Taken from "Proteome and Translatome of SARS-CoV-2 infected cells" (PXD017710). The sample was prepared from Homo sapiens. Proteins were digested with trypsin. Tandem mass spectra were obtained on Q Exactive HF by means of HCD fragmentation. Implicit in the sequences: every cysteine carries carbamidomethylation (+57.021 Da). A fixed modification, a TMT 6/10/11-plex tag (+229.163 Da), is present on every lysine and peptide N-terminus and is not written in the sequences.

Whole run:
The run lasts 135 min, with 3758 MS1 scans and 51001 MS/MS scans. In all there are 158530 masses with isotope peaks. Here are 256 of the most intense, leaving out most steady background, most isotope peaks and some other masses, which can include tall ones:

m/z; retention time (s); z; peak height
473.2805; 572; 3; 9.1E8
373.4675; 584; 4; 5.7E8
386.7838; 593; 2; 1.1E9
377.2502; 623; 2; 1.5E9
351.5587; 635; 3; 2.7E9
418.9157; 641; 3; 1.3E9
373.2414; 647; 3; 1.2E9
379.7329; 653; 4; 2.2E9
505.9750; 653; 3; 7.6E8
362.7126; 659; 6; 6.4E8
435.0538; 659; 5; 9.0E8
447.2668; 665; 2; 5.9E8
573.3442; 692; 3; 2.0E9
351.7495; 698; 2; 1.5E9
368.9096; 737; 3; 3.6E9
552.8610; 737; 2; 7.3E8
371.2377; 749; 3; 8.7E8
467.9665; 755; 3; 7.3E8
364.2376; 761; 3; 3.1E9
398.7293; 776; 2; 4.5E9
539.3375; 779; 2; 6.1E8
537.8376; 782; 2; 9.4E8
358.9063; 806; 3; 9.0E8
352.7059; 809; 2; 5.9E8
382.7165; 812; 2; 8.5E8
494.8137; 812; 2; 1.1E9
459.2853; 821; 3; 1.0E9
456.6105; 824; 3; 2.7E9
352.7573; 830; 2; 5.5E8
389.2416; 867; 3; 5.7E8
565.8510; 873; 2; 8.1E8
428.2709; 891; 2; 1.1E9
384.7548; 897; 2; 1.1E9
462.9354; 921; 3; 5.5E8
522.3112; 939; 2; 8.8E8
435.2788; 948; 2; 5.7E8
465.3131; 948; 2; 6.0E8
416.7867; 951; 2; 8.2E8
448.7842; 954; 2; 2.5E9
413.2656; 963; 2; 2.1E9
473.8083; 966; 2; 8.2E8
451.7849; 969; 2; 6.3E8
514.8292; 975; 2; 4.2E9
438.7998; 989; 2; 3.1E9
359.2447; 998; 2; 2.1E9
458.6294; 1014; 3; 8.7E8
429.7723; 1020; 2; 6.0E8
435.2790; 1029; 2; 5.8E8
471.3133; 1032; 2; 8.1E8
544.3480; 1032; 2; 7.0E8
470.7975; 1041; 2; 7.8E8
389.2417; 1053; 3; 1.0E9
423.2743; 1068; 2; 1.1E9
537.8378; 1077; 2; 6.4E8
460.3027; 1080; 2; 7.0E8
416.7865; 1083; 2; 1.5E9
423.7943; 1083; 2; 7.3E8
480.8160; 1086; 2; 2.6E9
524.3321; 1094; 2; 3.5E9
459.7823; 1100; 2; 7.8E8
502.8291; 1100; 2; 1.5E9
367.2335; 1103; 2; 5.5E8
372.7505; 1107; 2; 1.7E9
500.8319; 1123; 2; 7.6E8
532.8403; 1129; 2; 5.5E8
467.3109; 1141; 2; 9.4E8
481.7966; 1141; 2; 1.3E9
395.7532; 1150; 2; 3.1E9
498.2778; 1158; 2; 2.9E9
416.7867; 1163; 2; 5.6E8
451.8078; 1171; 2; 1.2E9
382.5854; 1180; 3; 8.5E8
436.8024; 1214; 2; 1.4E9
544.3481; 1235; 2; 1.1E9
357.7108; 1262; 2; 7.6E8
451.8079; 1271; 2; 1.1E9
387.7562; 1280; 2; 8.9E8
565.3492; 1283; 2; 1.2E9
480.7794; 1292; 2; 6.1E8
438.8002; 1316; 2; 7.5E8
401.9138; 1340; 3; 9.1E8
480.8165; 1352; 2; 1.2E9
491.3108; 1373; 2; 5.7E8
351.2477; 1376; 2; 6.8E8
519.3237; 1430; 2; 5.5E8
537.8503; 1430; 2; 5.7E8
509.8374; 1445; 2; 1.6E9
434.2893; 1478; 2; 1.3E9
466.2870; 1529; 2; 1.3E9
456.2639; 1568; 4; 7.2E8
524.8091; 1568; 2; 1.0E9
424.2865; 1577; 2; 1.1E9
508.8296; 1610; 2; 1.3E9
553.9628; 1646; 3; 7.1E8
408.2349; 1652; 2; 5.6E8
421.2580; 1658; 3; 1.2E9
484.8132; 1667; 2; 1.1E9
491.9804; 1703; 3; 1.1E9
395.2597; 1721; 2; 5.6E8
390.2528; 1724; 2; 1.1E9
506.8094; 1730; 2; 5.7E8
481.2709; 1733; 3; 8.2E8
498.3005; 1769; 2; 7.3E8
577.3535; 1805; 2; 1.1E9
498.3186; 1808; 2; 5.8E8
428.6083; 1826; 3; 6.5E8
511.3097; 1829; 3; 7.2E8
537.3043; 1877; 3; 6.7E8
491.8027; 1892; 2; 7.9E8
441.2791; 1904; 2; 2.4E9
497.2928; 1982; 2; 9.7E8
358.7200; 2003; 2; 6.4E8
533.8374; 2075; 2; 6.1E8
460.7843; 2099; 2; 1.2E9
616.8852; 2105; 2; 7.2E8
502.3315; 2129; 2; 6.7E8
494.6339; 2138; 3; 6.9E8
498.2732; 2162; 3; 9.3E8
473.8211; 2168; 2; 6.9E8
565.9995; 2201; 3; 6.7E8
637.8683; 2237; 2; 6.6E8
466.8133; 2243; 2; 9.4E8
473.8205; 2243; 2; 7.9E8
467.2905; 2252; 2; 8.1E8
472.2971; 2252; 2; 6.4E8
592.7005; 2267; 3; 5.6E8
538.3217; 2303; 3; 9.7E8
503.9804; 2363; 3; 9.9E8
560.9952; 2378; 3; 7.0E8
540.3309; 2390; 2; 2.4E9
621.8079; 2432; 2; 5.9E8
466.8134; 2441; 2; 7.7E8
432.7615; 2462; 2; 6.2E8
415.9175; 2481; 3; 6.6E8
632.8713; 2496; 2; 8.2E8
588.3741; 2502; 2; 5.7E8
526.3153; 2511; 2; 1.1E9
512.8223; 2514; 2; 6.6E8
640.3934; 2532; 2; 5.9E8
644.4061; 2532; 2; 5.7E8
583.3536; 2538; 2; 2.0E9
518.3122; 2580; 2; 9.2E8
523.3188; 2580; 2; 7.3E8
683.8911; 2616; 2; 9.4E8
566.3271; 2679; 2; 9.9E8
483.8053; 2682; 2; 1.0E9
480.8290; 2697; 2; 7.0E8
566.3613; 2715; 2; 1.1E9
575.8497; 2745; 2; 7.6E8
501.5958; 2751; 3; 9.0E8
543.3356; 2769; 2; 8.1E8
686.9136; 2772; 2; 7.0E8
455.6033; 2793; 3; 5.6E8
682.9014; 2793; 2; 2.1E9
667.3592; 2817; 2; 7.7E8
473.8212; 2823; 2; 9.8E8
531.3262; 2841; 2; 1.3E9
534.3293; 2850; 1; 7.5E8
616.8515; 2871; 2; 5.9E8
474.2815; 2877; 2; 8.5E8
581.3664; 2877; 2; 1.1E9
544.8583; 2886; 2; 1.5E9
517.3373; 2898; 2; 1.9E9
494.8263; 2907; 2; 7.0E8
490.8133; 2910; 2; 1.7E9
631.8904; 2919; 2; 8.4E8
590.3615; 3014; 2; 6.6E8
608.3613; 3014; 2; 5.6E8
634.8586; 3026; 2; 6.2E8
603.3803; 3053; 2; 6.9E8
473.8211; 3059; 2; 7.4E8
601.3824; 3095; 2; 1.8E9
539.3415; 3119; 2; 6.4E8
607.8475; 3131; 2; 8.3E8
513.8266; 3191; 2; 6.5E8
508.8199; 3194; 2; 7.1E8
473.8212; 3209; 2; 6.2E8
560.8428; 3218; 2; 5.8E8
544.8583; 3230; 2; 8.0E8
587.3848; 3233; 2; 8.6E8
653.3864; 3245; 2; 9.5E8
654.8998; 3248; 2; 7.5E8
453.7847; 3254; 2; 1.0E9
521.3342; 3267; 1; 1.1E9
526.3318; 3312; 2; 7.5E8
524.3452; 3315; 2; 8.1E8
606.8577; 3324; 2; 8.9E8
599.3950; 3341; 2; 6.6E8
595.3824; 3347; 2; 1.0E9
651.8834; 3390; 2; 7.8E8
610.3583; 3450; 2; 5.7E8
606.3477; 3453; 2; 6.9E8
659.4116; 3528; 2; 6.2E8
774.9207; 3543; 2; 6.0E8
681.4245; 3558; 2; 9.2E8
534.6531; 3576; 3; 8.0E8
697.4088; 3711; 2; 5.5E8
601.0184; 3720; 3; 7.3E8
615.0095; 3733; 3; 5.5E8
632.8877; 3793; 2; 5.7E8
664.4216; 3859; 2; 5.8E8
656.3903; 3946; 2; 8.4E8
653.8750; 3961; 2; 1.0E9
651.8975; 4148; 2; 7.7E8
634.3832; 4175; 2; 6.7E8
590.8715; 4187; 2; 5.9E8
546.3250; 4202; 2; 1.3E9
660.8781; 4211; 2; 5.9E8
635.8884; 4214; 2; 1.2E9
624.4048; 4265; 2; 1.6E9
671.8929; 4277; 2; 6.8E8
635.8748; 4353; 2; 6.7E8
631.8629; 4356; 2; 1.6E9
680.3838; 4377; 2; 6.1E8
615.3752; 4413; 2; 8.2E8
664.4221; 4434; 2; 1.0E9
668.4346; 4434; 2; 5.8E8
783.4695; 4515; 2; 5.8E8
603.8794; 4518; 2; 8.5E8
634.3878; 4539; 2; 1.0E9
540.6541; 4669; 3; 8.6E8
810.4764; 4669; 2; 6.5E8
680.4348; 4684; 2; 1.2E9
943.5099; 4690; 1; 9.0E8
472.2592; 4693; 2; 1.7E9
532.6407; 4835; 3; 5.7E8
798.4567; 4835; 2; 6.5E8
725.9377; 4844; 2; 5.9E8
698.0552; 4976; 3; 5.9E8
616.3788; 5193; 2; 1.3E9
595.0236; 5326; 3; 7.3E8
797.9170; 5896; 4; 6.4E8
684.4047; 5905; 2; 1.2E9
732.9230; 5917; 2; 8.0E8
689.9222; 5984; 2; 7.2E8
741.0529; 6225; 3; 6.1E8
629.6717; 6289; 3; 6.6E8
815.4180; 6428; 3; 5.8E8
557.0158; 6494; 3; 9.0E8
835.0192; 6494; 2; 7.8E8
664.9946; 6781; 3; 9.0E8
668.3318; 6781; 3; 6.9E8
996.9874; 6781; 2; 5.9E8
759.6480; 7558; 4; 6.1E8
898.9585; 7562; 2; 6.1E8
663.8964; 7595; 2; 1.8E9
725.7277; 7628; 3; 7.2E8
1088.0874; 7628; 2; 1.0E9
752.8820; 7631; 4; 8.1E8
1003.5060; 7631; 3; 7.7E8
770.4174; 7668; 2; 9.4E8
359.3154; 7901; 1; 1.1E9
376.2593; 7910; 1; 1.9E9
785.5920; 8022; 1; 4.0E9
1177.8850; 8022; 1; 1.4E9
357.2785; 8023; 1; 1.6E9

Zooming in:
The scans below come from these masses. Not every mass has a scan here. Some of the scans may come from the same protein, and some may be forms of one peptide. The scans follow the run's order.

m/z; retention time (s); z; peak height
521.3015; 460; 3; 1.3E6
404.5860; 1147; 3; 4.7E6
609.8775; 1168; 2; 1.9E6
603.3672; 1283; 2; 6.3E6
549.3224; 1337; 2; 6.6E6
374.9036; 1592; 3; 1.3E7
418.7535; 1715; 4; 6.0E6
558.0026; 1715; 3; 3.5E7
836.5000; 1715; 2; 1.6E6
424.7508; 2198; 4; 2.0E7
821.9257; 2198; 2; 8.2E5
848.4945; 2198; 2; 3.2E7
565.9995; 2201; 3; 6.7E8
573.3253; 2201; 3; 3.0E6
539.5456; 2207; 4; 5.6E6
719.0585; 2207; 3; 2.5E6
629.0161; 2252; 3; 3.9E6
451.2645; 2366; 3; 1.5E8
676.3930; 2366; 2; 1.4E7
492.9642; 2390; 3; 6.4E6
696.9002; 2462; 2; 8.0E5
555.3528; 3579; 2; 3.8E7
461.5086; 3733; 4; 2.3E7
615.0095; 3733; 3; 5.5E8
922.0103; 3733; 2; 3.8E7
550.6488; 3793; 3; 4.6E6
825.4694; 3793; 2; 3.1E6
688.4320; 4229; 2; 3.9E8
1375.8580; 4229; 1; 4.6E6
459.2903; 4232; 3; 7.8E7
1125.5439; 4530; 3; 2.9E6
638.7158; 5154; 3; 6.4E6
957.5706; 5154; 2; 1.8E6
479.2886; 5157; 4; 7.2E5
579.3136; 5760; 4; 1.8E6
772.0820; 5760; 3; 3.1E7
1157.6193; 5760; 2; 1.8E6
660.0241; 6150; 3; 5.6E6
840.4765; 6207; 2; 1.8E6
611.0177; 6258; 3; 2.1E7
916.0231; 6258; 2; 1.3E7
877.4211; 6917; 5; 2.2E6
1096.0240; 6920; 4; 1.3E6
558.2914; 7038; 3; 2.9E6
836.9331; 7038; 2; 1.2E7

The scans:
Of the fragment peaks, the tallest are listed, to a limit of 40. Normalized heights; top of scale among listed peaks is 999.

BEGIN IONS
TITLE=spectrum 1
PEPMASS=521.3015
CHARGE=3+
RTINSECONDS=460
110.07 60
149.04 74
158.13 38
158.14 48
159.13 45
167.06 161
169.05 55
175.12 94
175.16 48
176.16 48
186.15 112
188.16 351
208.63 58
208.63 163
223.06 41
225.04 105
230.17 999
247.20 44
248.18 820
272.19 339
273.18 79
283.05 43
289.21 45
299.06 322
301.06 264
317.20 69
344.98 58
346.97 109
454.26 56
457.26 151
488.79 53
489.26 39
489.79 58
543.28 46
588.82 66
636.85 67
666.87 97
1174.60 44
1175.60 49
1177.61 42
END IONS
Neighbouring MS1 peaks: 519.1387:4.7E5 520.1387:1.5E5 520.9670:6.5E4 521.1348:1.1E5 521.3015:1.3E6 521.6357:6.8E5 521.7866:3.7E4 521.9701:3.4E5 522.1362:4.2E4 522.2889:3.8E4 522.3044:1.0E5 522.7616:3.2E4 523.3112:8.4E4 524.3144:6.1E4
Peptide: no confident match

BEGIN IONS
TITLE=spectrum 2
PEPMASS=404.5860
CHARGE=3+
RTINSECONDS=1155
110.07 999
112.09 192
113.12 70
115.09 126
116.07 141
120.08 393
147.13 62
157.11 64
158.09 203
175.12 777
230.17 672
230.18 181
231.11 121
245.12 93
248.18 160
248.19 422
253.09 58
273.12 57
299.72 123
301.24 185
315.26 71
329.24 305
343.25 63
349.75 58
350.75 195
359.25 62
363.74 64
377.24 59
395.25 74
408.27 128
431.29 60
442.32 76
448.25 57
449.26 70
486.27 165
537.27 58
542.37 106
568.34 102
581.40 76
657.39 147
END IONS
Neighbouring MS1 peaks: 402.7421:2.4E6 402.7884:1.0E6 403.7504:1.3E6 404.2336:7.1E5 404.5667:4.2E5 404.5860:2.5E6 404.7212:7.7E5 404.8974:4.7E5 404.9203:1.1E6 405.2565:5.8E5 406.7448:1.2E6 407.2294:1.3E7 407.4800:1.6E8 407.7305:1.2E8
Peptide: VLRQPVDR
Certainty: 0.99
Protein: Amine oxidase [flavin-containing] B (MAOB, P27338)
Peak identities:
immonium R-NH3: 112.09
y1-H2O: 157.11
y1-NH3: 158.09
y1: 175.12
intact tag: 230.17
y2-NH3: 273.12
b3^2: 299.72
a1: 301.24
b1: 329.24
b4^2: 363.74
b2: 442.32
y4: 486.27
b3-NH3: 581.40

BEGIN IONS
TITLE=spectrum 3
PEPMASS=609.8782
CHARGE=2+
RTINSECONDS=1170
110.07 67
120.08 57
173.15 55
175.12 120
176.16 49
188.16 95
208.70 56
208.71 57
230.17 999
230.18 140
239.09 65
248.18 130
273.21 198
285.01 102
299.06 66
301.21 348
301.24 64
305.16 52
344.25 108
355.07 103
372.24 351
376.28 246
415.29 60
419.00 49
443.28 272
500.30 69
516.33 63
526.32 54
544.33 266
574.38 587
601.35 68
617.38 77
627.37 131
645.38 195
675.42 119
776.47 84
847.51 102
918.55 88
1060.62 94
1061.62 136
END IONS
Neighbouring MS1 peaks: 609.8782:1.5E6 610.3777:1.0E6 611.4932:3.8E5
Peptide: AAATTPTK
Certainty: 0.99
Protein: Isoform 2 of Synaptopodin (SYNPO, Q8N3V7-2) (or a close relative)
Peak identities:
intact tag: 230.17
a1: 273.21
b1: 301.21
a2: 344.25
b2: 372.24
y1: 376.28
a3: 415.29
b3: 443.28
a4: 516.33
b4-H2O: 526.32
b4: 544.33
y3: 574.38
a5: 617.38
b5-H2O: 627.37
b5: 645.38
y4: 675.42
y5: 776.47
y6: 847.51
y7: 918.55

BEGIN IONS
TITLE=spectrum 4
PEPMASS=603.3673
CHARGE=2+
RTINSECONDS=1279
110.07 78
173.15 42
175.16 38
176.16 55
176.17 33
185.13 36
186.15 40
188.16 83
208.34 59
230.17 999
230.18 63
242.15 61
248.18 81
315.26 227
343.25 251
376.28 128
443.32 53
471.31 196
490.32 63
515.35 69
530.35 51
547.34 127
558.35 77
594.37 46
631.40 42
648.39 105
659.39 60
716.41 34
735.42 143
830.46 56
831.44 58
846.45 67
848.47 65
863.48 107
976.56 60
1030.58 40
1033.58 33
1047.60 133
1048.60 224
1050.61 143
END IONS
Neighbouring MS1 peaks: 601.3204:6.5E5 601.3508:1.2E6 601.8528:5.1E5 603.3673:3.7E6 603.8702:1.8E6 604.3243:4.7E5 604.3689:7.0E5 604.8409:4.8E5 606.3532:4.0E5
Peptide: LQSTGNK
Certainty: 0.99
Protein: Zinc finger RNA-binding protein (ZFR, Q96KR1)
Peak identities:
intact tag: 230.17
a1: 315.26
b1: 343.25
y1: 376.28
a2: 443.32
b2: 471.31
y2: 490.32
a3: 530.35
y3: 547.34
b3: 558.35
parent-H2O^2: 594.37
a4: 631.40
y4: 648.39
b4: 659.39
b5: 716.41
y5: 735.42
b6: 830.46
y6-NH3: 846.45
y6: 863.48

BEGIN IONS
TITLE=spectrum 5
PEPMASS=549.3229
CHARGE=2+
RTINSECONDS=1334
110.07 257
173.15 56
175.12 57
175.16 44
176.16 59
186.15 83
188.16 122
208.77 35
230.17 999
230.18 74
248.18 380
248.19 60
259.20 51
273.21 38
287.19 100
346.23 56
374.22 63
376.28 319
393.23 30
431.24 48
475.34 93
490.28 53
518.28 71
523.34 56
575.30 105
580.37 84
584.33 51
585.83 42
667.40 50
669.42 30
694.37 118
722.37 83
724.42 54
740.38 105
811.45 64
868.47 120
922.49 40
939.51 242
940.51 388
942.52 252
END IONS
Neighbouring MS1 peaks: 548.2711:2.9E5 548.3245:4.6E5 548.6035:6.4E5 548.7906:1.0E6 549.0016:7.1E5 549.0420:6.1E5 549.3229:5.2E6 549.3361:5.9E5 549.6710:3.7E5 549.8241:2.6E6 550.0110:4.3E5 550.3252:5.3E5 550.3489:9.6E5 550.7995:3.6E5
Peptide: GSGSGFK
Certainty: 0.99
Protein: SAFB-like transcription modulator (SLTM, Q9NWH9)
Peak identities:
intact tag: 230.17
a1: 259.20
b1: 287.19
a2: 346.23
b2: 374.22
y1: 376.28
b3: 431.24
a4: 490.28
b4: 518.28
y2: 523.34
b5: 575.30
y3: 580.37
y4: 667.40
a6: 694.37
b6: 722.37
y5: 724.42
y6: 811.45

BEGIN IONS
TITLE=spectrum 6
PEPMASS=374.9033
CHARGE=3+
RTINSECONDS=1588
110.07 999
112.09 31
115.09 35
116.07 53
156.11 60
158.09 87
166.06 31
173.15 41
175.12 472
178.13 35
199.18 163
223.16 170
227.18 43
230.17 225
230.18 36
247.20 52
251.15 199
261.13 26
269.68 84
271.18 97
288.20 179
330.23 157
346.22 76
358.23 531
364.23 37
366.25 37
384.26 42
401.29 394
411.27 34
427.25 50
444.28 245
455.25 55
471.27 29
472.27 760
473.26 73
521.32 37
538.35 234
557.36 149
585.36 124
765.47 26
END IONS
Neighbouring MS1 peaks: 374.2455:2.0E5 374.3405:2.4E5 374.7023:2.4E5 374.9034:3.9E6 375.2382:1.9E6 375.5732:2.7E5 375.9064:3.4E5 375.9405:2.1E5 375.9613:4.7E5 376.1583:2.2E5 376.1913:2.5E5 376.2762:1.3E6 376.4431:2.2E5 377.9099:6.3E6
Peptide: QNIHLIR
Certainty: 0.99
Protein: Probable ribosome biogenesis protein RLP24 (RSL24D1, Q9UHA3)
Peak identities:
immonium H: 110.07
immonium R-NH3: 112.09
y1-NH3: 158.09
y1: 175.12
int LI-CO: 199.18
int IH-CO: 223.16
int LI: 227.18
intact tag: 230.17
int IH: 251.15
y4^2: 269.68
y2-NH3: 271.18
y2: 288.20
a1: 330.23
b1: 358.23
int IHL: 364.23
y3-NH3: 384.26
y3: 401.29
a2: 444.28
b2-NH3: 455.25
b2: 472.27
y4-NH3: 521.32
y4: 538.35
a3: 557.36
b3: 585.36
y6: 765.47

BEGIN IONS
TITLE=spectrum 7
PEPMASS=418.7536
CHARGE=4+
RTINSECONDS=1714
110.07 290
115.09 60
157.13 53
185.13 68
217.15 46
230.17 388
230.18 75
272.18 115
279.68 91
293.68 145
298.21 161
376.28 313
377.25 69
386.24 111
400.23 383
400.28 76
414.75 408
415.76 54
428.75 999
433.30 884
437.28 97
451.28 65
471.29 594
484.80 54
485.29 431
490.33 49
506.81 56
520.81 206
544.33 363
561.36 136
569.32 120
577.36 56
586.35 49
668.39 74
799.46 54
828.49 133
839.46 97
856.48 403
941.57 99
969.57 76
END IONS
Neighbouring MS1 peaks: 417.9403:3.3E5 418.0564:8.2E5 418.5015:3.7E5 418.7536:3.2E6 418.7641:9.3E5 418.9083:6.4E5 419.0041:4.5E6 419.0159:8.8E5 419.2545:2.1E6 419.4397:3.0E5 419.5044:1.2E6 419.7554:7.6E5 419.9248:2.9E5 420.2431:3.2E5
Peptide: RAEVNGLAAQGK
Certainty: 0.99
Protein: Fructose-bisphosphate aldolase C (ALDOC, P09972)
Peak identities:
int LA: 185.13
y2^2: 217.15
intact tag: 230.17
b3^2: 293.68
y1: 376.28
b5^2: 400.23
b6^2: 428.75
y2: 433.30
b7^2: 485.29
b8^2: 520.81
y3-NH3: 544.33
y3: 561.36
b3-NH3: 569.32
b3: 586.35
b4-NH3: 668.39
b5: 799.46
a6: 828.49
b6-NH3: 839.46
b6: 856.48
a7: 941.57
b7: 969.57

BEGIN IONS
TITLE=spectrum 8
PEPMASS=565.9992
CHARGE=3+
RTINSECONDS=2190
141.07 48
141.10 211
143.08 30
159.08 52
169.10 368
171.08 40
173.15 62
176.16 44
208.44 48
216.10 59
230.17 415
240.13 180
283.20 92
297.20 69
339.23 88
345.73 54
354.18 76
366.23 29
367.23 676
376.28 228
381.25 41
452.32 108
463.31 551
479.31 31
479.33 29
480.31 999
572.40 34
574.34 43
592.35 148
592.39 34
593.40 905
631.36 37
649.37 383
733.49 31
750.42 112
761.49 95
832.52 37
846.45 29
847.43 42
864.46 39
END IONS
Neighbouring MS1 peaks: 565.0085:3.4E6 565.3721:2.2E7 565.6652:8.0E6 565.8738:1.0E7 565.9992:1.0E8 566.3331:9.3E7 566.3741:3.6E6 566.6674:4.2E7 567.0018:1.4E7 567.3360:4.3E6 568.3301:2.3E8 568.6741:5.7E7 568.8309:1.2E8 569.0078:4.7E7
Peptide: HLIPAANTGESK
Certainty: 0.99
Protein: 14-3-3 protein epsilon (YWHAE, P62258)
Peak identities:
int TG-H2O: 141.07
int PA-CO: 141.10
int AA: 143.08
int TG: 159.08
int PA: 169.10
int NT: 216.10
intact tag: 230.17
int PAA: 240.13
b3^2: 297.20
a1: 339.23
b4^2: 345.73
int PAAN: 354.18
b1: 367.23
y1: 376.28
b5^2: 381.25
a2: 452.32
y2: 463.31
b2: 480.31
y3-H2O: 574.34
y3: 592.35
b3: 593.40
y4-H2O: 631.36
y4: 649.37
a5: 733.49
y5: 750.42
b5: 761.49
b6: 832.52
y6-H2O: 846.45
y6-NH3: 847.43
y6: 864.46

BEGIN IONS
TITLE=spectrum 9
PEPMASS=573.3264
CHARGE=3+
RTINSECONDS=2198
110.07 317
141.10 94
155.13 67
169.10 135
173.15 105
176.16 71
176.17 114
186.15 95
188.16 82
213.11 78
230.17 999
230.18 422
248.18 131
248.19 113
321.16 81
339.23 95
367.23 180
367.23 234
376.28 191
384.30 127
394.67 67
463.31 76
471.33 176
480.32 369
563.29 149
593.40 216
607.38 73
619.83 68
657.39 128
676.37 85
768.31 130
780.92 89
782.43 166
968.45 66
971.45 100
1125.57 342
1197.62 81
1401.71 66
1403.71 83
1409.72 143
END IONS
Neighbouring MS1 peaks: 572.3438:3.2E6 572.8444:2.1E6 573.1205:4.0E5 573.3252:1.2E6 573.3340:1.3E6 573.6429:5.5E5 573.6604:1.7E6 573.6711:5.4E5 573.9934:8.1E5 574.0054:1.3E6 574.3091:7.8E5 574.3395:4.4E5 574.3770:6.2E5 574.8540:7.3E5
Peptide: HLIPAANTGESK and a sodium ion in place of a proton (+21.982 Da), position not fixed by the fragments
Certainty: 0.40
Next best: anything else (prob. 0.60)
Protein: 14-3-3 protein epsilon (YWHAE, P62258), if the peptide is right
Peak identities:
immonium H: 110.07
intact tag: 230.17
a1: 339.23
b1: 367.23
y1: 376.28
y2: 463.31
b2: 480.32
y9^2: 563.29
b3: 593.40
y10^2: 619.83
y11^2: 676.37
y9: 1125.57

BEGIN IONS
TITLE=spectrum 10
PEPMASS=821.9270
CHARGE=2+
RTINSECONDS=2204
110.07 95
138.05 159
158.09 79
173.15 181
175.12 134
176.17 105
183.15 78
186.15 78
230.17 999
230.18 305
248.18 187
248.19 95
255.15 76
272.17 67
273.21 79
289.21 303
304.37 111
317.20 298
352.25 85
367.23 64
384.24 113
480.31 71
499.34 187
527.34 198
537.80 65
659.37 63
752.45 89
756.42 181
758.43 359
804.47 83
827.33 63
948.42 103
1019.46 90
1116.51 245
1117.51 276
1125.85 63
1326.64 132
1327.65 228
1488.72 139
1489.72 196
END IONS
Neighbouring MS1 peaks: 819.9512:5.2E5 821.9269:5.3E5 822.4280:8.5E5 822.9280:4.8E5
Peptide: SPLPAGPSSCTSPR
Certainty: 0.99
Protein: Isoform 2 of Synaptopodin (SYNPO, Q8N3V7-2)
Peak identities:
y1-NH3: 158.09
y1: 175.12
intact tag: 230.17
y2-NH3: 255.15
y2: 272.17
a1: 289.21
b1: 317.20
a3: 499.34
b3: 527.34
b6: 752.45
y9: 948.42
y10: 1019.46
y11: 1116.51
y11 13C: 1117.51
y13: 1326.64

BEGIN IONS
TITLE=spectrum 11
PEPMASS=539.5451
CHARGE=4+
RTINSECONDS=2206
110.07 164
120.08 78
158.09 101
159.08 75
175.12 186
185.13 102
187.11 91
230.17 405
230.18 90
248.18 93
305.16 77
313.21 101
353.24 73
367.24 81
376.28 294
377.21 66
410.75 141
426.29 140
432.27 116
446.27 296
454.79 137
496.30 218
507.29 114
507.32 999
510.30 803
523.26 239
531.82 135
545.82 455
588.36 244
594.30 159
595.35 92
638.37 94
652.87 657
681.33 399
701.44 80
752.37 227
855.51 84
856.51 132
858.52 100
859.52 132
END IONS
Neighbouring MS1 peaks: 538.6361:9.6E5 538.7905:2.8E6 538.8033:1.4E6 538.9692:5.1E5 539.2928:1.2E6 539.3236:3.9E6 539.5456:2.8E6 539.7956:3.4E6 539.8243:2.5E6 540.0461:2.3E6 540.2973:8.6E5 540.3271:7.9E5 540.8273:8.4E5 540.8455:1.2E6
Peptide: RPLHSAQAVDVASASNFR
Certainty: 0.99
Protein: Aminopeptidase B (RNPEP, Q9H4A4)
Peak identities:
immonium H: 110.07
immonium F: 120.08
y1-NH3: 158.09
int SA: 159.08
y1: 175.12
intact tag: 230.17
y2-NH3: 305.16
b4^2: 367.24
b5^2: 410.75
b6^2: 446.27
b7^2: 510.30
y4: 523.26
b8^2: 545.82
y5: 594.30
b9^2: 595.35
b10^2: 652.87
y6: 681.33
y7: 752.37

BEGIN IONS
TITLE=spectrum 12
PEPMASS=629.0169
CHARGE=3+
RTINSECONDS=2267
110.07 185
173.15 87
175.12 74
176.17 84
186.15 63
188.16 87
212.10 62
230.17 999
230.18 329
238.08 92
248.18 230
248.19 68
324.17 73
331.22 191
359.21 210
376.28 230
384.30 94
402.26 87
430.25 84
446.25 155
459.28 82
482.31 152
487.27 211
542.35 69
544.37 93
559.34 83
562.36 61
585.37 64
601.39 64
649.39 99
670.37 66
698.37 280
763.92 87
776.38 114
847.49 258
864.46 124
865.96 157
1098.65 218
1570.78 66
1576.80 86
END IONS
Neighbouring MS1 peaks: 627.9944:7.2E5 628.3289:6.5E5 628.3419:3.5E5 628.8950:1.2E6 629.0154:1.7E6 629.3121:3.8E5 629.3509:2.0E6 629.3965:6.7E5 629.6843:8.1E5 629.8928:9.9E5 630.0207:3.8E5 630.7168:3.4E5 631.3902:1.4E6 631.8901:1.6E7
Peptide: EAGPNPSRPTSWK
Certainty: 0.99
Protein: SAFB-like transcription modulator (SLTM, Q9NWH9)
Peak identities:
intact tag: 230.17
a1: 331.22
b1: 359.21
y1: 376.28
a2: 402.26
b2: 430.25
a3: 459.28
b3: 487.27
y2: 562.36
y3: 649.39
a5: 670.37
b5: 698.37
y12^2: 763.92
y5: 847.49

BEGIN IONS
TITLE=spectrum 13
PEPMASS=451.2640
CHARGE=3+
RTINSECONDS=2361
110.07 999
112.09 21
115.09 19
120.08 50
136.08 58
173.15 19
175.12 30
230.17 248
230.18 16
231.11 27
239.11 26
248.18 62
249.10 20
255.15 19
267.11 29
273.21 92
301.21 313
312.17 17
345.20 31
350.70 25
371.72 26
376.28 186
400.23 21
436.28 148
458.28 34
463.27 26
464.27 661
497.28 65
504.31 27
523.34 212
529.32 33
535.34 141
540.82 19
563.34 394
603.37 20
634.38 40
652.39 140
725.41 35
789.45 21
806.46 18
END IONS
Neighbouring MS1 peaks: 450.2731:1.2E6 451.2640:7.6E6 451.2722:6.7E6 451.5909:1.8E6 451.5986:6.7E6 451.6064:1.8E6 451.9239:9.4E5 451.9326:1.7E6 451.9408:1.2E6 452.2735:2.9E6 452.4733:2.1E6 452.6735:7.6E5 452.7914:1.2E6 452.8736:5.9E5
Peptide: AYVHEFK
Certainty: 0.99
Protein: Aminopeptidase B (RNPEP, Q9H4A4)
Peak identities:
immonium H: 110.07
immonium F: 120.08
immonium Y: 136.08
intact tag: 230.17
int HE-CO: 239.11
int HE-H2O: 249.10
int HE: 267.11
a1: 273.21
b1: 301.21
b4^2: 350.70
y1: 376.28
a2: 436.28
b2: 464.27
y2: 523.34
a3: 535.34
b3: 563.34
y3-H2O: 634.38
y3: 652.39
y4: 789.45

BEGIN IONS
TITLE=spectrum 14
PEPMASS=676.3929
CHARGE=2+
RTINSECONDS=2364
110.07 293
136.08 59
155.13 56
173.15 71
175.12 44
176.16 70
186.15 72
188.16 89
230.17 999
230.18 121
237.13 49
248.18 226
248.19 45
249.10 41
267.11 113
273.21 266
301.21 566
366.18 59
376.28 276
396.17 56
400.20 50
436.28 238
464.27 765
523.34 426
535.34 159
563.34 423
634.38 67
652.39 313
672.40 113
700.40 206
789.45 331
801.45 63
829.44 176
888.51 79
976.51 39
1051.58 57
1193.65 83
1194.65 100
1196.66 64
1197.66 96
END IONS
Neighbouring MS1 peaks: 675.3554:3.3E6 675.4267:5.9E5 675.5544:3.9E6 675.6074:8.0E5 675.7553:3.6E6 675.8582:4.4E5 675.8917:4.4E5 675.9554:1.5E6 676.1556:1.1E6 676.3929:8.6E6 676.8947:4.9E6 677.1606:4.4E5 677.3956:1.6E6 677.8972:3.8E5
Same neutral mass as scan 13, at another charge and at about the same time. The peaks in common include scan 13's b1, b2, b3, y1, y2, y3 and y4.
Peptide: AYVHEFK
Certainty: 0.99
Protein: Aminopeptidase B (RNPEP, Q9H4A4)
Peak identities:
immonium H: 110.07
immonium Y: 136.08
intact tag: 230.17
int VH: 237.13
int HE-H2O: 249.10
int HE: 267.11
a1: 273.21
b1: 301.21
int VHE: 366.18
y1: 376.28
int YVH: 400.20
a2: 436.28
b2: 464.27
y2: 523.34
a3: 535.34
b3: 563.34
y3-H2O: 634.38
y3: 652.39
a4: 672.40
b4: 700.40
y4: 789.45
a5: 801.45
b5: 829.44
y5: 888.51
b6: 976.51
y6: 1051.58

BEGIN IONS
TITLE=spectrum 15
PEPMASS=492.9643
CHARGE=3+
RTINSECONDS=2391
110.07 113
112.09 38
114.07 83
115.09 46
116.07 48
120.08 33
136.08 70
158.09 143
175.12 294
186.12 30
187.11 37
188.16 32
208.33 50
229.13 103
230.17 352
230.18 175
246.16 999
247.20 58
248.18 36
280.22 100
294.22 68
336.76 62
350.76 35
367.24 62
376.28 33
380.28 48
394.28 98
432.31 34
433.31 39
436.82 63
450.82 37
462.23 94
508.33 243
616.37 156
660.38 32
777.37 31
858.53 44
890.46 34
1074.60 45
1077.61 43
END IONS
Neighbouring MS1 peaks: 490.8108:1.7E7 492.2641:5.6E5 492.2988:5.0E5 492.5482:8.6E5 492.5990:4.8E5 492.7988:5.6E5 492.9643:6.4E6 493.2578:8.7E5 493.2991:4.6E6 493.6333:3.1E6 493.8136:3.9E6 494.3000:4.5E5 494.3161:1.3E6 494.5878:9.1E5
Peptide: KLSLDTDAR
Certainty: 0.99
Protein: SAFB-like transcription modulator (SLTM, Q9NWH9)
Peak identities:
immonium R-NH3: 112.09
y1-NH3: 158.09
y1: 175.12
y2-NH3: 229.13
intact tag: 230.17
y2: 246.16
b1^2: 294.22
b2^2: 350.76
b3^2: 394.28
b4^2: 450.82
y4: 462.23
b5^2: 508.33
b7^2: 616.37
y7: 777.37
y8: 890.46

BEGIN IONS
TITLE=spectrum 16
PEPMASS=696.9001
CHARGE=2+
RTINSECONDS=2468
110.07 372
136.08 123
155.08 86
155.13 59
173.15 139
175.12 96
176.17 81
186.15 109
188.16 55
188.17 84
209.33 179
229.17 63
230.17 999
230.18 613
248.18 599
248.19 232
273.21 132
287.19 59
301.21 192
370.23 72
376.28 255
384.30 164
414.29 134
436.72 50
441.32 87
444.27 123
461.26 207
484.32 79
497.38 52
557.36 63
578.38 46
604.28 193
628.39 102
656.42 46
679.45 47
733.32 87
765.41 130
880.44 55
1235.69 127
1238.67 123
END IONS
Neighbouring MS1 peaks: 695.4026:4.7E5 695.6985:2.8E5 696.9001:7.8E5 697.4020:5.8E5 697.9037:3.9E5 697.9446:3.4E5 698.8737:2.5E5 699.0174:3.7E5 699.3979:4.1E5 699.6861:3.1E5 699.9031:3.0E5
Peptide: ALVDGCATK
Certainty: 0.99
Protein: Collagen alpha-1(V) chain (COL5A1, P20908)
Peak identities:
intact tag: 230.17
a1: 273.21
b1: 301.21
y1: 376.28
b2: 414.29
b4: 628.39
y5: 765.41
y6: 880.44

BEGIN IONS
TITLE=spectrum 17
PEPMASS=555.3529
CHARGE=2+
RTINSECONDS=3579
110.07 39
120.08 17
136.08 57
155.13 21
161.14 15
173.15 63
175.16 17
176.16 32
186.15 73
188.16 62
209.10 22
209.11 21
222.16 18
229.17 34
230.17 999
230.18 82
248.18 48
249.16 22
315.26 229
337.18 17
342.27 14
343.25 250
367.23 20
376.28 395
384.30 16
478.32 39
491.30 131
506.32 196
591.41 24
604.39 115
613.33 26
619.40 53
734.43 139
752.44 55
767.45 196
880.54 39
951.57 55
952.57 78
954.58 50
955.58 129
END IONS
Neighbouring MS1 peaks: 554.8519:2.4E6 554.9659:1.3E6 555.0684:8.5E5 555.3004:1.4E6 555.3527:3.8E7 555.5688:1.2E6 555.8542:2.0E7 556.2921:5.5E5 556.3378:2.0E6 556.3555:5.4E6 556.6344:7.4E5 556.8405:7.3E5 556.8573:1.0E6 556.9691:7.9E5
Peptide: unidentified

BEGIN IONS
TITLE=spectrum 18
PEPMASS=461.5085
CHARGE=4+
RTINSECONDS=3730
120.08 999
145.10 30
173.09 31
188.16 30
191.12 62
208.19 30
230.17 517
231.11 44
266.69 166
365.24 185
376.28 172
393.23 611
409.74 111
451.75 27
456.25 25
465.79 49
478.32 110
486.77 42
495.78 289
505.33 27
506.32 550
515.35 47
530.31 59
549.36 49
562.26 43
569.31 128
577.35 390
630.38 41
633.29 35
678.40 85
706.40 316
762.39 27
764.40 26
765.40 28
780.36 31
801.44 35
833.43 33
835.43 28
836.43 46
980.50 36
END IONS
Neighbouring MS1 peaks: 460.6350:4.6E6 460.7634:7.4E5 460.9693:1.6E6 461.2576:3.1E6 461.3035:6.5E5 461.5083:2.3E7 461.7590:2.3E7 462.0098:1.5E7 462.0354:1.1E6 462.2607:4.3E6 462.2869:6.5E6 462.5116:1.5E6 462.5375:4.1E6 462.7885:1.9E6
Peptide: YLAEFATGNDRK
Certainty: 0.99
Protein: 14-3-3 protein epsilon (YWHAE, P62258)
Peak identities:
immonium F: 120.08
int AT-CO: 145.10
int AT: 173.09
intact tag: 230.17
y2^2: 266.69
a1: 365.24
y1: 376.28
b1: 393.23
y5^2: 409.74
y6-NH3^2: 451.75
a2: 478.32
y7-H2O^2: 486.77
y7^2: 495.78
b2: 506.32
y2-NH3: 515.35
a3: 549.36
y8^2: 569.31
b3: 577.35
y3-NH3: 630.38
a4: 678.40
b4: 706.40
y5-NH3: 801.44

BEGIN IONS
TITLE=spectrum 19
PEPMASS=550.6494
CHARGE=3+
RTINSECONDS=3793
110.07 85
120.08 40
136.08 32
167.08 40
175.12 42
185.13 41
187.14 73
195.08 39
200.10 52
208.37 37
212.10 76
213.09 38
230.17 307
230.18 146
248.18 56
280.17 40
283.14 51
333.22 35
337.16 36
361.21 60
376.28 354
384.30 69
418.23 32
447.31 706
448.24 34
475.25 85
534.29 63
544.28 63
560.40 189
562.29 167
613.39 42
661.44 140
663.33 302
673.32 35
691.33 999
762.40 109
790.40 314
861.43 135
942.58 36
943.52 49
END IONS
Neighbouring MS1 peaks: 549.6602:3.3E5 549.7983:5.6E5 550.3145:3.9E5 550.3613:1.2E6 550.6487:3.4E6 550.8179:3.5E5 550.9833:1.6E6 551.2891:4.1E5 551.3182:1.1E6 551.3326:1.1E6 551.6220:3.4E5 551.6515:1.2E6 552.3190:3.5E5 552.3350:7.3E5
Peptide: MGGSEVAQTLAK
Certainty: 0.99
Protein: Aminopeptidase B (RNPEP, Q9H4A4)
Peak identities:
int LA: 185.13
int AQ: 200.10
intact tag: 230.17
a1: 333.22
b1: 361.21
y1: 376.28
b2: 418.23
y2: 447.31
b3: 475.25
a4: 534.29
b4-H2O: 544.28
y3: 560.40
b4: 562.29
y4: 661.44
a5: 663.33
b5-H2O: 673.32
b5: 691.33
a6: 762.40
b6: 790.40
b7: 861.43
y7-NH3: 942.58

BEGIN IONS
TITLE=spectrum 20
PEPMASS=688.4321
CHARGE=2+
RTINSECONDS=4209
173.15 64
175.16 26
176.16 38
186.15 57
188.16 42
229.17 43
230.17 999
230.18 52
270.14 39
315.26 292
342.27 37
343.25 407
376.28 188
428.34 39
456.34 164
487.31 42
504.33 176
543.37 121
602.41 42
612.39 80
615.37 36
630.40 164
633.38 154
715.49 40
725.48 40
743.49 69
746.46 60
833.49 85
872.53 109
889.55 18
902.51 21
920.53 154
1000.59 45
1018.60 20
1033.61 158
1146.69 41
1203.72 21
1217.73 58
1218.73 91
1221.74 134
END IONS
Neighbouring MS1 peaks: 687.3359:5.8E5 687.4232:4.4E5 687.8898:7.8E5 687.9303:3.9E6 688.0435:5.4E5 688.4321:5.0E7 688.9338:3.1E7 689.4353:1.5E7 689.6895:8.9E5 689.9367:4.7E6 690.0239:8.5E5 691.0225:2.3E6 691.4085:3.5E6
Peptide: IISSIEQK
Certainty: 0.99
Protein: 14-3-3 protein epsilon (YWHAE, P62258)
Peak identities:
intact tag: 230.17
a1: 315.26
b1: 343.25
y1: 376.28
a2: 428.34
b2: 456.34
y2-NH3: 487.31
y2: 504.33
b3: 543.37
a4: 602.41
b4-H2O: 612.39
y3-H2O: 615.37
b4: 630.40
y3: 633.38
a5: 715.49
b5-H2O: 725.48
b5: 743.49
y4: 746.46
y5: 833.49
b6: 872.53
y6-H2O: 902.51
y6: 920.53
b7: 1000.59
y7: 1033.61

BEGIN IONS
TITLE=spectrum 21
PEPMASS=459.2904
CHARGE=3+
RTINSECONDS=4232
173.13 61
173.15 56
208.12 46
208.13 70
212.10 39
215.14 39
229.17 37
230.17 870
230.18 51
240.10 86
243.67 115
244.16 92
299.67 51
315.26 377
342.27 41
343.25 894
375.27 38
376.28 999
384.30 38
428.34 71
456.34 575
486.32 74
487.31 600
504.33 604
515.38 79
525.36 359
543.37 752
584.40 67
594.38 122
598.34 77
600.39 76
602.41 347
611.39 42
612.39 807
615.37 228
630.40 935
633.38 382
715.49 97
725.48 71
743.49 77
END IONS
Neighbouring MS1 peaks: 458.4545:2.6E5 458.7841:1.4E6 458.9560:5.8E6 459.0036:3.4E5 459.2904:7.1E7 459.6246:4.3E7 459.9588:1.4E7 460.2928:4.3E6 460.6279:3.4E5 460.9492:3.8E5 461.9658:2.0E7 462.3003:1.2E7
Same neutral mass as scan 20, at another charge and at about the same time. Shared peaks include that scan's b1, b2, b3, b4, b5, y1, y2 and y3.
Peptide: IISSIEQK
Certainty: 0.99
Protein: 14-3-3 protein epsilon (YWHAE, P62258)
Peak identities:
intact tag: 230.17
y2-NH3^2: 244.16
a1: 315.26
b1: 343.25
y1: 376.28
a2: 428.34
b2: 456.34
y2-H2O: 486.32
y2-NH3: 487.31
y2: 504.33
a3: 515.38
b3-H2O: 525.36
b3: 543.37
a4: 602.41
b4-H2O: 612.39
y3-H2O: 615.37
b4: 630.40
y3: 633.38
a5: 715.49
b5-H2O: 725.48
b5: 743.49

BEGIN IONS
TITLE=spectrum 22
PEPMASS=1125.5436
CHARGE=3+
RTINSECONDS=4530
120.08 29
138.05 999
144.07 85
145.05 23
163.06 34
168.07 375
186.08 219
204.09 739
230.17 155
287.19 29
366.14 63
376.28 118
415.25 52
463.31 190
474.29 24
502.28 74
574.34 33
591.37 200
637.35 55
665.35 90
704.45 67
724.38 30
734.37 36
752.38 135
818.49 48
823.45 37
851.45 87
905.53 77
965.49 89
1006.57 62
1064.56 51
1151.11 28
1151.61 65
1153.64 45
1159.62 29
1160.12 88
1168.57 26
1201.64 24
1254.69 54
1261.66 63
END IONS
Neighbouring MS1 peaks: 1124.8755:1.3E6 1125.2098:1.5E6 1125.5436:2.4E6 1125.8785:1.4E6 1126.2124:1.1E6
Peptide: unassigned

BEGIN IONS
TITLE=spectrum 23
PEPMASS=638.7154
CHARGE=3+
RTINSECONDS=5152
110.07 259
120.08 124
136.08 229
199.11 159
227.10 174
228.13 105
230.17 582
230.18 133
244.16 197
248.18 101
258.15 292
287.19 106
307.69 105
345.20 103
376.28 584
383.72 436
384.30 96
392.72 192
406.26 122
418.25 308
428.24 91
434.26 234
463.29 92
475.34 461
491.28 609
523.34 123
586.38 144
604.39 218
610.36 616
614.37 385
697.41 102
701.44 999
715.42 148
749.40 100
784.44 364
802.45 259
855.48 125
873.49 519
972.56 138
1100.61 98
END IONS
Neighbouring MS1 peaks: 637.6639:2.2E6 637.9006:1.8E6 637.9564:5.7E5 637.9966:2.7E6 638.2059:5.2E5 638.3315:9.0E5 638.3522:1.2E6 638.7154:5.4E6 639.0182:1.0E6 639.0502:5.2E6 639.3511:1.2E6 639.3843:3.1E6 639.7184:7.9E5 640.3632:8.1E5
Peptide: STPVTSAVQIPEVK
Certainty: 0.99
Protein: Zinc finger RNA-binding protein (ZFR, Q96KR1)
Peak identities:
int TP: 199.11
int PE: 227.10
int VQ: 228.13
intact tag: 230.17
y1: 376.28
b2: 418.25
y6-NH3^2: 463.29
y2: 475.34
y3-H2O: 586.38
y3: 604.39
b4: 614.37
b5-H2O: 697.41
y4: 701.44
b5: 715.42
b6-H2O: 784.44
b6: 802.45
b7-H2O: 855.48
b7: 873.49
b8: 972.56
b9: 1100.61

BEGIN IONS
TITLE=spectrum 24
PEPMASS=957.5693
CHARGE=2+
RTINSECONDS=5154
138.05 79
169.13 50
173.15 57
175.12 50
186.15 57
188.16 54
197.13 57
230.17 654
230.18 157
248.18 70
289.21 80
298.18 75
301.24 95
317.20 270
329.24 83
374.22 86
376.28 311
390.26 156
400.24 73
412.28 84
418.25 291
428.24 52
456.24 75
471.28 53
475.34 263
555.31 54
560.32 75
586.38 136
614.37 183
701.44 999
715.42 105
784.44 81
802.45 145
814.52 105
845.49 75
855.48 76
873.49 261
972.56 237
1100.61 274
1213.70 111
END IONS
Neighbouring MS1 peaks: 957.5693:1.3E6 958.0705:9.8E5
The same neutral mass as scan 23, in a different charge state and at about the same time. Recurring here: scan 23's b5, b6, b7, b8, b9, y1, y2 and y4.
Peptide: STPVTSAVQIPEVK
Certainty: 0.99
Protein: Zinc finger RNA-binding protein (ZFR, Q96KR1)
Peak identities:
int PV-CO: 169.13
int PV: 197.13
intact tag: 230.17
a1: 289.21
int TPV: 298.18
b1: 317.20
y1: 376.28
a2: 390.26
b2-H2O: 400.24
b2: 418.25
int PVTSA: 456.24
y2: 475.34
int PVTSAV: 555.31
y3-H2O: 586.38
b4: 614.37
y4: 701.44
b5: 715.42
b6-H2O: 784.44
b6: 802.45
y5: 814.52
a7: 845.49
b7-H2O: 855.48
b7: 873.49
b8: 972.56
b9: 1100.61
b10: 1213.70

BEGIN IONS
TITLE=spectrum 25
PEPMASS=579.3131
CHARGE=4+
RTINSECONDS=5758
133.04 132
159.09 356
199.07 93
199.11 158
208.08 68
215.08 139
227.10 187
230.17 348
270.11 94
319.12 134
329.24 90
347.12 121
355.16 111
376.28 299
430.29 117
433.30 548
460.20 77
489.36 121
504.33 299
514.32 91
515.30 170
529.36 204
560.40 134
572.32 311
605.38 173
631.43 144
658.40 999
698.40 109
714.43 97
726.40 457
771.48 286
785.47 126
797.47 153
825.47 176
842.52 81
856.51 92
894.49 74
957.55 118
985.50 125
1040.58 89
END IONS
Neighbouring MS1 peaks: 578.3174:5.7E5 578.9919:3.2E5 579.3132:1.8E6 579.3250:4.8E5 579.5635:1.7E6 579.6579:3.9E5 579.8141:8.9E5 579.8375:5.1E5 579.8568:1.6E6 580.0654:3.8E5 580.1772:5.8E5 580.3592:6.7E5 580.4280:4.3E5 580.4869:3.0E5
Peptide: VGEGPGVCWLAPEQTAGK
Certainty: 0.99
Protein: Aminopeptidase B (RNPEP, Q9H4A4)
Peak identities:
immonium C(cam): 133.04
immonium W: 159.09
intact tag: 230.17
b1: 329.24
int PEQ: 355.16
y1: 376.28
y2: 433.30
int CWL: 460.20
y3: 504.33
b3: 515.30
b4: 572.32
y4: 605.38
a6: 698.40
b6: 726.40
a7: 797.47
b7: 825.47
b8: 985.50

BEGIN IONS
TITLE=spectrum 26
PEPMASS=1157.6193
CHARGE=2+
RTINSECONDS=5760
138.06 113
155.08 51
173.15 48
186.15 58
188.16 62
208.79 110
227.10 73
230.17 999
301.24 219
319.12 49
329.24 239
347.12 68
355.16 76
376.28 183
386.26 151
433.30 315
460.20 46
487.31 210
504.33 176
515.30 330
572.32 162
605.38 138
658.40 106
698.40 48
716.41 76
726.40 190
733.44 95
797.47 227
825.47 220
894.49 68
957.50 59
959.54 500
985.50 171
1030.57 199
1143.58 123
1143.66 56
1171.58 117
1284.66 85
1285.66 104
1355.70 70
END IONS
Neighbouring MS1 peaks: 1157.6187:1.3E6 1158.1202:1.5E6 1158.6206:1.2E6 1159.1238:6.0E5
Same neutral mass as scan 25, in a different charge state and at about the same time. Shared peaks include that scan's b4, b6, b7, b8, y1, y2, y3 and y4.
Peptide: VGEGPGVCWLAPEQTAGK
Certainty: 0.99
Protein: Aminopeptidase B (RNPEP, Q9H4A4)
Peak identities:
int GP: 155.08
int PE: 227.10
intact tag: 230.17
a1: 301.24
int CW-CO: 319.12
b1: 329.24
int CW: 347.12
int PEQ: 355.16
y1: 376.28
b2: 386.26
y2: 433.30
int CWL: 460.20
a3: 487.31
y3: 504.33
b3: 515.30
b4: 572.32
y4: 605.38
a6: 698.40
y5-NH3: 716.41
b6: 726.40
y5: 733.44
a7: 797.47
b7: 825.47
a8: 957.50
y7: 959.54
b8: 985.50
y8: 1030.57
a9: 1143.58
y9: 1143.66
b9: 1171.58
b10: 1284.66
b10 13C: 1285.66
b11: 1355.70

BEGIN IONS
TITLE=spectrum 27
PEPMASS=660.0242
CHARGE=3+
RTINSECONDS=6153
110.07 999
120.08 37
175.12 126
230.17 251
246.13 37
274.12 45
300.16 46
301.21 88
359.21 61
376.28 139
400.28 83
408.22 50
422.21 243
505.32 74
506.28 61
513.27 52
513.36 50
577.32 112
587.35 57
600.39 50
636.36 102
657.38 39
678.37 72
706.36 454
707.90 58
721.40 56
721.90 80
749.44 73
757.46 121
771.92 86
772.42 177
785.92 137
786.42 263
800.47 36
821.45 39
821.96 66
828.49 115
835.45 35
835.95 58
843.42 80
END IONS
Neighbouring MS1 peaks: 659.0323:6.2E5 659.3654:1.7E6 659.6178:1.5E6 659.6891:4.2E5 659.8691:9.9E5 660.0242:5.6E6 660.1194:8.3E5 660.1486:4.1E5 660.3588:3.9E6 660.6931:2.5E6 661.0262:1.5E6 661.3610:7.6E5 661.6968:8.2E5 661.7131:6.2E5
Peptide: EFAEHICLLMEK
Certainty: 0.99
Protein: N-acylneuraminate cytidylyltransferase (CMAS, Q8NFW8)
Peak identities:
immonium H: 110.07
immonium F: 120.08
intact tag: 230.17
int IC-CO: 246.13
int IC: 274.12
b1: 359.21
y1: 376.28
b5^2: 422.21
y2: 505.32
b2: 506.28
b3: 577.32
y3: 636.36
a4: 678.37
b4: 706.36
y4: 749.44
b5: 843.42
Another precursor seems to contribute: AVLSAEQLRDEEVHAGLGELLR, 4+, precursor 659.37. Ions: y1 175.12, b2 400.28, b3 513.36, y5 587.35, b4 600.39, y7 757.46, b6 800.47, y8 828.49

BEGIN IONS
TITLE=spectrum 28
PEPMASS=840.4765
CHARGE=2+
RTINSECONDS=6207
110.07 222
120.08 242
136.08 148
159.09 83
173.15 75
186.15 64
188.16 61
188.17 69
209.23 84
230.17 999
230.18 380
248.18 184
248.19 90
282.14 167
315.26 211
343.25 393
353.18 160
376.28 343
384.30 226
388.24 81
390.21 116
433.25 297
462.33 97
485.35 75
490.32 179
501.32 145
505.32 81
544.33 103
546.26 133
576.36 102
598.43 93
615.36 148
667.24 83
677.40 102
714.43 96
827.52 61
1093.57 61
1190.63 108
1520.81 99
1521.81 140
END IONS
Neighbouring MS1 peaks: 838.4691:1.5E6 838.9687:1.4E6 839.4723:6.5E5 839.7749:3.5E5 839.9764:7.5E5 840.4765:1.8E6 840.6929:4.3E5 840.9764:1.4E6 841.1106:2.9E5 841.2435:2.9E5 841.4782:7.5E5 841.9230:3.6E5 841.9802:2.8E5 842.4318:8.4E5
Peptide: LFPETWTAEK
Certainty: 0.99
Protein: NADH dehydrogenase [ubiquinone] 1 alpha subcomplex assembly factor 4 (NDUFAF4, Q9P032)
Peak identities:
immonium F: 120.08
immonium W: 159.09
intact tag: 230.17
a1: 315.26
b1: 343.25
y1: 376.28
a2: 462.33
b2: 490.32
y2: 505.32
y3: 576.36
y4: 677.40
y7: 1093.57
y8: 1190.63

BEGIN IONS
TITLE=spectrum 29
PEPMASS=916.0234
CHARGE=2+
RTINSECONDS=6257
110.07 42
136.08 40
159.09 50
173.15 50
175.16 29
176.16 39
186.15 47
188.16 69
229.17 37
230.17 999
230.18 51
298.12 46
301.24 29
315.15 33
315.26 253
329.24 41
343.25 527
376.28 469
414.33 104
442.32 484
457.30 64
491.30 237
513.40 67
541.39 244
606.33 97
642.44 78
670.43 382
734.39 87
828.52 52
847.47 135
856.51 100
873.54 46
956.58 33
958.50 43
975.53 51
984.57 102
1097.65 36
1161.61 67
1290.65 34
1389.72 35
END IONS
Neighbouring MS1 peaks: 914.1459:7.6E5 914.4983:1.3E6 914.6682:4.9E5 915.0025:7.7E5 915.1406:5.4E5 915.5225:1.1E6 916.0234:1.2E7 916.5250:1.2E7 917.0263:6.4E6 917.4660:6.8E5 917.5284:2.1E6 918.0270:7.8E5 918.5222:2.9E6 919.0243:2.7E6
Peptide: LVVEWQLQDDK
Certainty: 0.99
Protein: NPC intracellular cholesterol transporter 2 (NPC2, P61916)
Peak identities:
immonium W: 159.09
intact tag: 230.17
int WQ: 315.15
a1: 315.26
b1: 343.25
y1: 376.28
a2: 414.33
b2: 442.32
y2: 491.30
a3: 513.40
b3: 541.39
y3: 606.33
a4: 642.44
b4: 670.43
y4: 734.39
a5: 828.52
y5: 847.47
b5: 856.51
a6: 956.58
y6-NH3: 958.50
y6: 975.53
b6: 984.57
b7: 1097.65
y7: 1161.61
y8: 1290.65
y9: 1389.72

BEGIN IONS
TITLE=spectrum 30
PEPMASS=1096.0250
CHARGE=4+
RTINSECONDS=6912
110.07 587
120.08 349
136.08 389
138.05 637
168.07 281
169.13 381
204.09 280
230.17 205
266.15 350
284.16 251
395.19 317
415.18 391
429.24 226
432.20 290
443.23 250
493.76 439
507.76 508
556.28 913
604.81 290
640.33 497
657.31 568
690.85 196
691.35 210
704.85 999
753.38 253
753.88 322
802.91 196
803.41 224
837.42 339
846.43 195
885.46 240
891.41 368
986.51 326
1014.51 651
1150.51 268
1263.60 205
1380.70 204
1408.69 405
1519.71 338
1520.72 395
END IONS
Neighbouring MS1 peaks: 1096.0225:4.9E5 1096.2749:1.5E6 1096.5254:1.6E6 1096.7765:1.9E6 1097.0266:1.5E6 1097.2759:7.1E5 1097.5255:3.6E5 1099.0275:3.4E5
Peptide: ERPGSEEPPAEPVSFYTQPFSHYGQALCVSFPQPCR
Certainty: 0.90
Protein: Aminopeptidase B (RNPEP, Q9H4A4)
Peak identities:
immonium H: 110.07
immonium F: 120.08
immonium Y: 136.08
intact tag: 230.17
int PPA: 266.15
int PVS: 284.16
int EPPA: 395.19
y3-NH3: 415.18
y3: 432.20
b6^2: 443.23
b7^2: 507.76
b8^2: 556.28
b9^2: 604.81
b10^2: 640.33
y5: 657.31
b11^2: 704.85
b12^2: 753.38
b12^2 13C: 753.88
b13^2: 802.91
b13^2 13C: 803.41
b14-H2O^2: 837.42
b14^2: 846.43
b6: 885.46
y7: 891.41
a7: 986.51
b7: 1014.51
y9: 1150.51
y10: 1263.60
a11: 1380.70
b11: 1408.69
y13: 1519.71
y13 13C: 1520.72

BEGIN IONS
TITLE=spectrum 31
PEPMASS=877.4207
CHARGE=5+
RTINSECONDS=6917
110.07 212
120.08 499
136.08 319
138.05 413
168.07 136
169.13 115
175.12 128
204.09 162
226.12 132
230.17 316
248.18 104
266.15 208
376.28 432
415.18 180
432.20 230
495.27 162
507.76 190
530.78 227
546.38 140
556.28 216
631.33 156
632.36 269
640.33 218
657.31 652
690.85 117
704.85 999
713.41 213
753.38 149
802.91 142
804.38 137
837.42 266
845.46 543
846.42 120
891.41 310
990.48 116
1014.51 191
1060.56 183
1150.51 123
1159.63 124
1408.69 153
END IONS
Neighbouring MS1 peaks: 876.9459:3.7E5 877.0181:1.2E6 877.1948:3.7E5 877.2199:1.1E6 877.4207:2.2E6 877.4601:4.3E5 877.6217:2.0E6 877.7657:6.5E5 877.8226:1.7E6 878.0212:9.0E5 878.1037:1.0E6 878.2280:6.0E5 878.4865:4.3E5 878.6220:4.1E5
Peptide: ERPGSEEPPAEPVSFYTQPFSHYGQALCVSFPQPCR picked at isotope +2
Certainty: 0.90
Protein: Aminopeptidase B (RNPEP, Q9H4A4)
Peak identities:
immonium H: 110.07
immonium F: 120.08
immonium Y: 136.08
y1: 175.12
int QP: 226.12
intact tag: 230.17
int PPA: 266.15
y3-NH3: 415.18
y3: 432.20
b7^2: 507.76
b8^2: 556.28
b10-H2O^2: 631.33
b10^2: 640.33
y5: 657.31
b11^2: 704.85
b12^2: 753.38
b13^2: 802.91
y6: 804.38
b14-H2O^2: 837.42
b14^2: 846.42
y7: 891.41
y8: 990.48
b7: 1014.51
y9: 1150.51
b11: 1408.69

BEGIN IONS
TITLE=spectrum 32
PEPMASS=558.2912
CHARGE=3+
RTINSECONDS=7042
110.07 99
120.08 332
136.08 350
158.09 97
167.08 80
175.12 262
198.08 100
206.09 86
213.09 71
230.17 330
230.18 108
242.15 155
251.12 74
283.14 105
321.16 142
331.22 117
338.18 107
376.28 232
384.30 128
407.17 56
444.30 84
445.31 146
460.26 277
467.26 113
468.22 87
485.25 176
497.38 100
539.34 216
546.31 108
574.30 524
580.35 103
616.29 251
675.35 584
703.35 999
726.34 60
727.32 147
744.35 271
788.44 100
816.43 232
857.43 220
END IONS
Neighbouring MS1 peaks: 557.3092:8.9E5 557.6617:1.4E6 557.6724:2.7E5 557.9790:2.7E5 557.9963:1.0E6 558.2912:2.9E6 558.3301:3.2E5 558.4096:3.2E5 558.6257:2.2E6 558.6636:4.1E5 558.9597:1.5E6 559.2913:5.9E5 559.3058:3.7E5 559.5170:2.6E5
Peptide: TENELLQMFYR
Certainty: 0.99
Protein: Coronin-2A (CORO2A, Q92828)
Peak identities:
immonium F: 120.08
immonium Y: 136.08
y1-NH3: 158.09
y1: 175.12
intact tag: 230.17
int LQ: 242.15
y2-NH3: 321.16
b1: 331.22
y2: 338.18
int QMF: 407.17
b2: 460.26
y3-NH3: 468.22
y3: 485.25
a3: 546.31
b3: 574.30
y4: 616.29
a4: 675.35
b4: 703.35
y5-NH3: 727.32
y5: 744.35
a5: 788.44
b5: 816.43
y6: 857.43

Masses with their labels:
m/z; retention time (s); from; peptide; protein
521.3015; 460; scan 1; unlabelled; -
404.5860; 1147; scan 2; VLRQPVDR; MAOB
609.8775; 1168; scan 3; AAATTPTK; SYNPO (or a close relative)
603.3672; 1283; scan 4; LQSTGNK; ZFR
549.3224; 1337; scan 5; GSGSGFK; SLTM
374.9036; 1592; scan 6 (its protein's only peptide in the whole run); QNIHLIR; RSL24D1 (rests on one peptide)
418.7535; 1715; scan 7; RAEVNGLAAQGK; ALDOC
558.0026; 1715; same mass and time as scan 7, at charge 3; RAEVNGLAAQGK; ALDOC
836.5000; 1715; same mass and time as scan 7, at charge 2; RAEVNGLAAQGK; ALDOC
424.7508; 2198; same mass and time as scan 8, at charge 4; HLIPAANTGESK; YWHAE
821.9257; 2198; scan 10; SPLPAGPSSCTSPR; SYNPO
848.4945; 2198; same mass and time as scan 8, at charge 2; HLIPAANTGESK; YWHAE
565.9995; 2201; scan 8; HLIPAANTGESK; YWHAE
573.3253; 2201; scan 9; HLIPAANTGESK and a sodium ion in place of a proton (+21.982 Da), position not fixed by the fragments (only a guess); YWHAE, if the peptide is right
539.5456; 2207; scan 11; RPLHSAQAVDVASASNFR; RNPEP
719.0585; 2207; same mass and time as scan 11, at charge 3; RPLHSAQAVDVASASNFR; RNPEP
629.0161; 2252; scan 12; EAGPNPSRPTSWK; SLTM
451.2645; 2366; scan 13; AYVHEFK; RNPEP
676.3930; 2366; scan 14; AYVHEFK; RNPEP
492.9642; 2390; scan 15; KLSLDTDAR; SLTM
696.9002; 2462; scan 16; ALVDGCATK; COL5A1
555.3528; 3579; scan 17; unlabelled; -
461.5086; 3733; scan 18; YLAEFATGNDRK; YWHAE
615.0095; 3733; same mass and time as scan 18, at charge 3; YLAEFATGNDRK; YWHAE
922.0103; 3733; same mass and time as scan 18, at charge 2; YLAEFATGNDRK; YWHAE
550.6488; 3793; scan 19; MGGSEVAQTLAK; RNPEP
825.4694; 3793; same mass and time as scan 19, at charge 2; MGGSEVAQTLAK; RNPEP
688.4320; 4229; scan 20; IISSIEQK; YWHAE
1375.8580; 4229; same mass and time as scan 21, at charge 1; IISSIEQK; YWHAE
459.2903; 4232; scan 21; IISSIEQK; YWHAE
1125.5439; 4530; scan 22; unlabelled; -
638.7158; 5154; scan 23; STPVTSAVQIPEVK; ZFR
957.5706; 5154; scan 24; STPVTSAVQIPEVK; ZFR
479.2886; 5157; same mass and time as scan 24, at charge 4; STPVTSAVQIPEVK; ZFR
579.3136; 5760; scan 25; VGEGPGVCWLAPEQTAGK; RNPEP
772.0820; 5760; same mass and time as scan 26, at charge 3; VGEGPGVCWLAPEQTAGK; RNPEP
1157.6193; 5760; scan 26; VGEGPGVCWLAPEQTAGK; RNPEP
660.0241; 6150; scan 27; EFAEHICLLMEK; CMAS
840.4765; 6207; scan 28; LFPETWTAEK; NDUFAF4
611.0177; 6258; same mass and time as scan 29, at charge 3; LVVEWQLQDDK; NPC2
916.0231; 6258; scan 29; LVVEWQLQDDK; NPC2
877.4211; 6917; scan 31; ERPGSEEPPAEPVSFYTQPFSHYGQALCVSFPQPCR picked at isotope +2; RNPEP
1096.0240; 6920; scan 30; ERPGSEEPPAEPVSFYTQPFSHYGQALCVSFPQPCR; RNPEP
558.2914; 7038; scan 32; TENELLQMFYR; CORO2A
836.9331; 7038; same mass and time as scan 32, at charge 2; TENELLQMFYR; CORO2A

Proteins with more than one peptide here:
- Scans 3 and 10: 2 peptides of Isoform 2 of Synaptopodin (SYNPO, Q8N3V7-2). These scans cover residues 213-220 and 826-839 of its 903 residues. 1 of the peptides could also come from a close relative.
- Scans 4, 23 and 24: 2 peptides of Zinc finger RNA-binding protein (ZFR, Q96KR1). These scans cover residues 510-516 and 528-541 of its 1074 residues.
- Scans 5, 12 and 15: 3 peptides of SAFB-like transcription modulator (SLTM, Q9NWH9). These scans cover residues 746-754, 872-884 and 1018-1024 of its 1034 residues.
- Scans 8, 18, 20 and 21: 3 peptides of 14-3-3 protein epsilon (YWHAE, P62258). These scans cover residues 62-69, 107-118 and 131-142 of its 255 residues. Scan 9 may belong here too.
- Scans 11, 13, 14, 19, 25, 26, 30 and 31: 5 peptides of Aminopeptidase B (RNPEP, Q9H4A4). These scans cover residues 15-32, 96-131, 144-161, 440-446 and 612-623 of its 650 residues.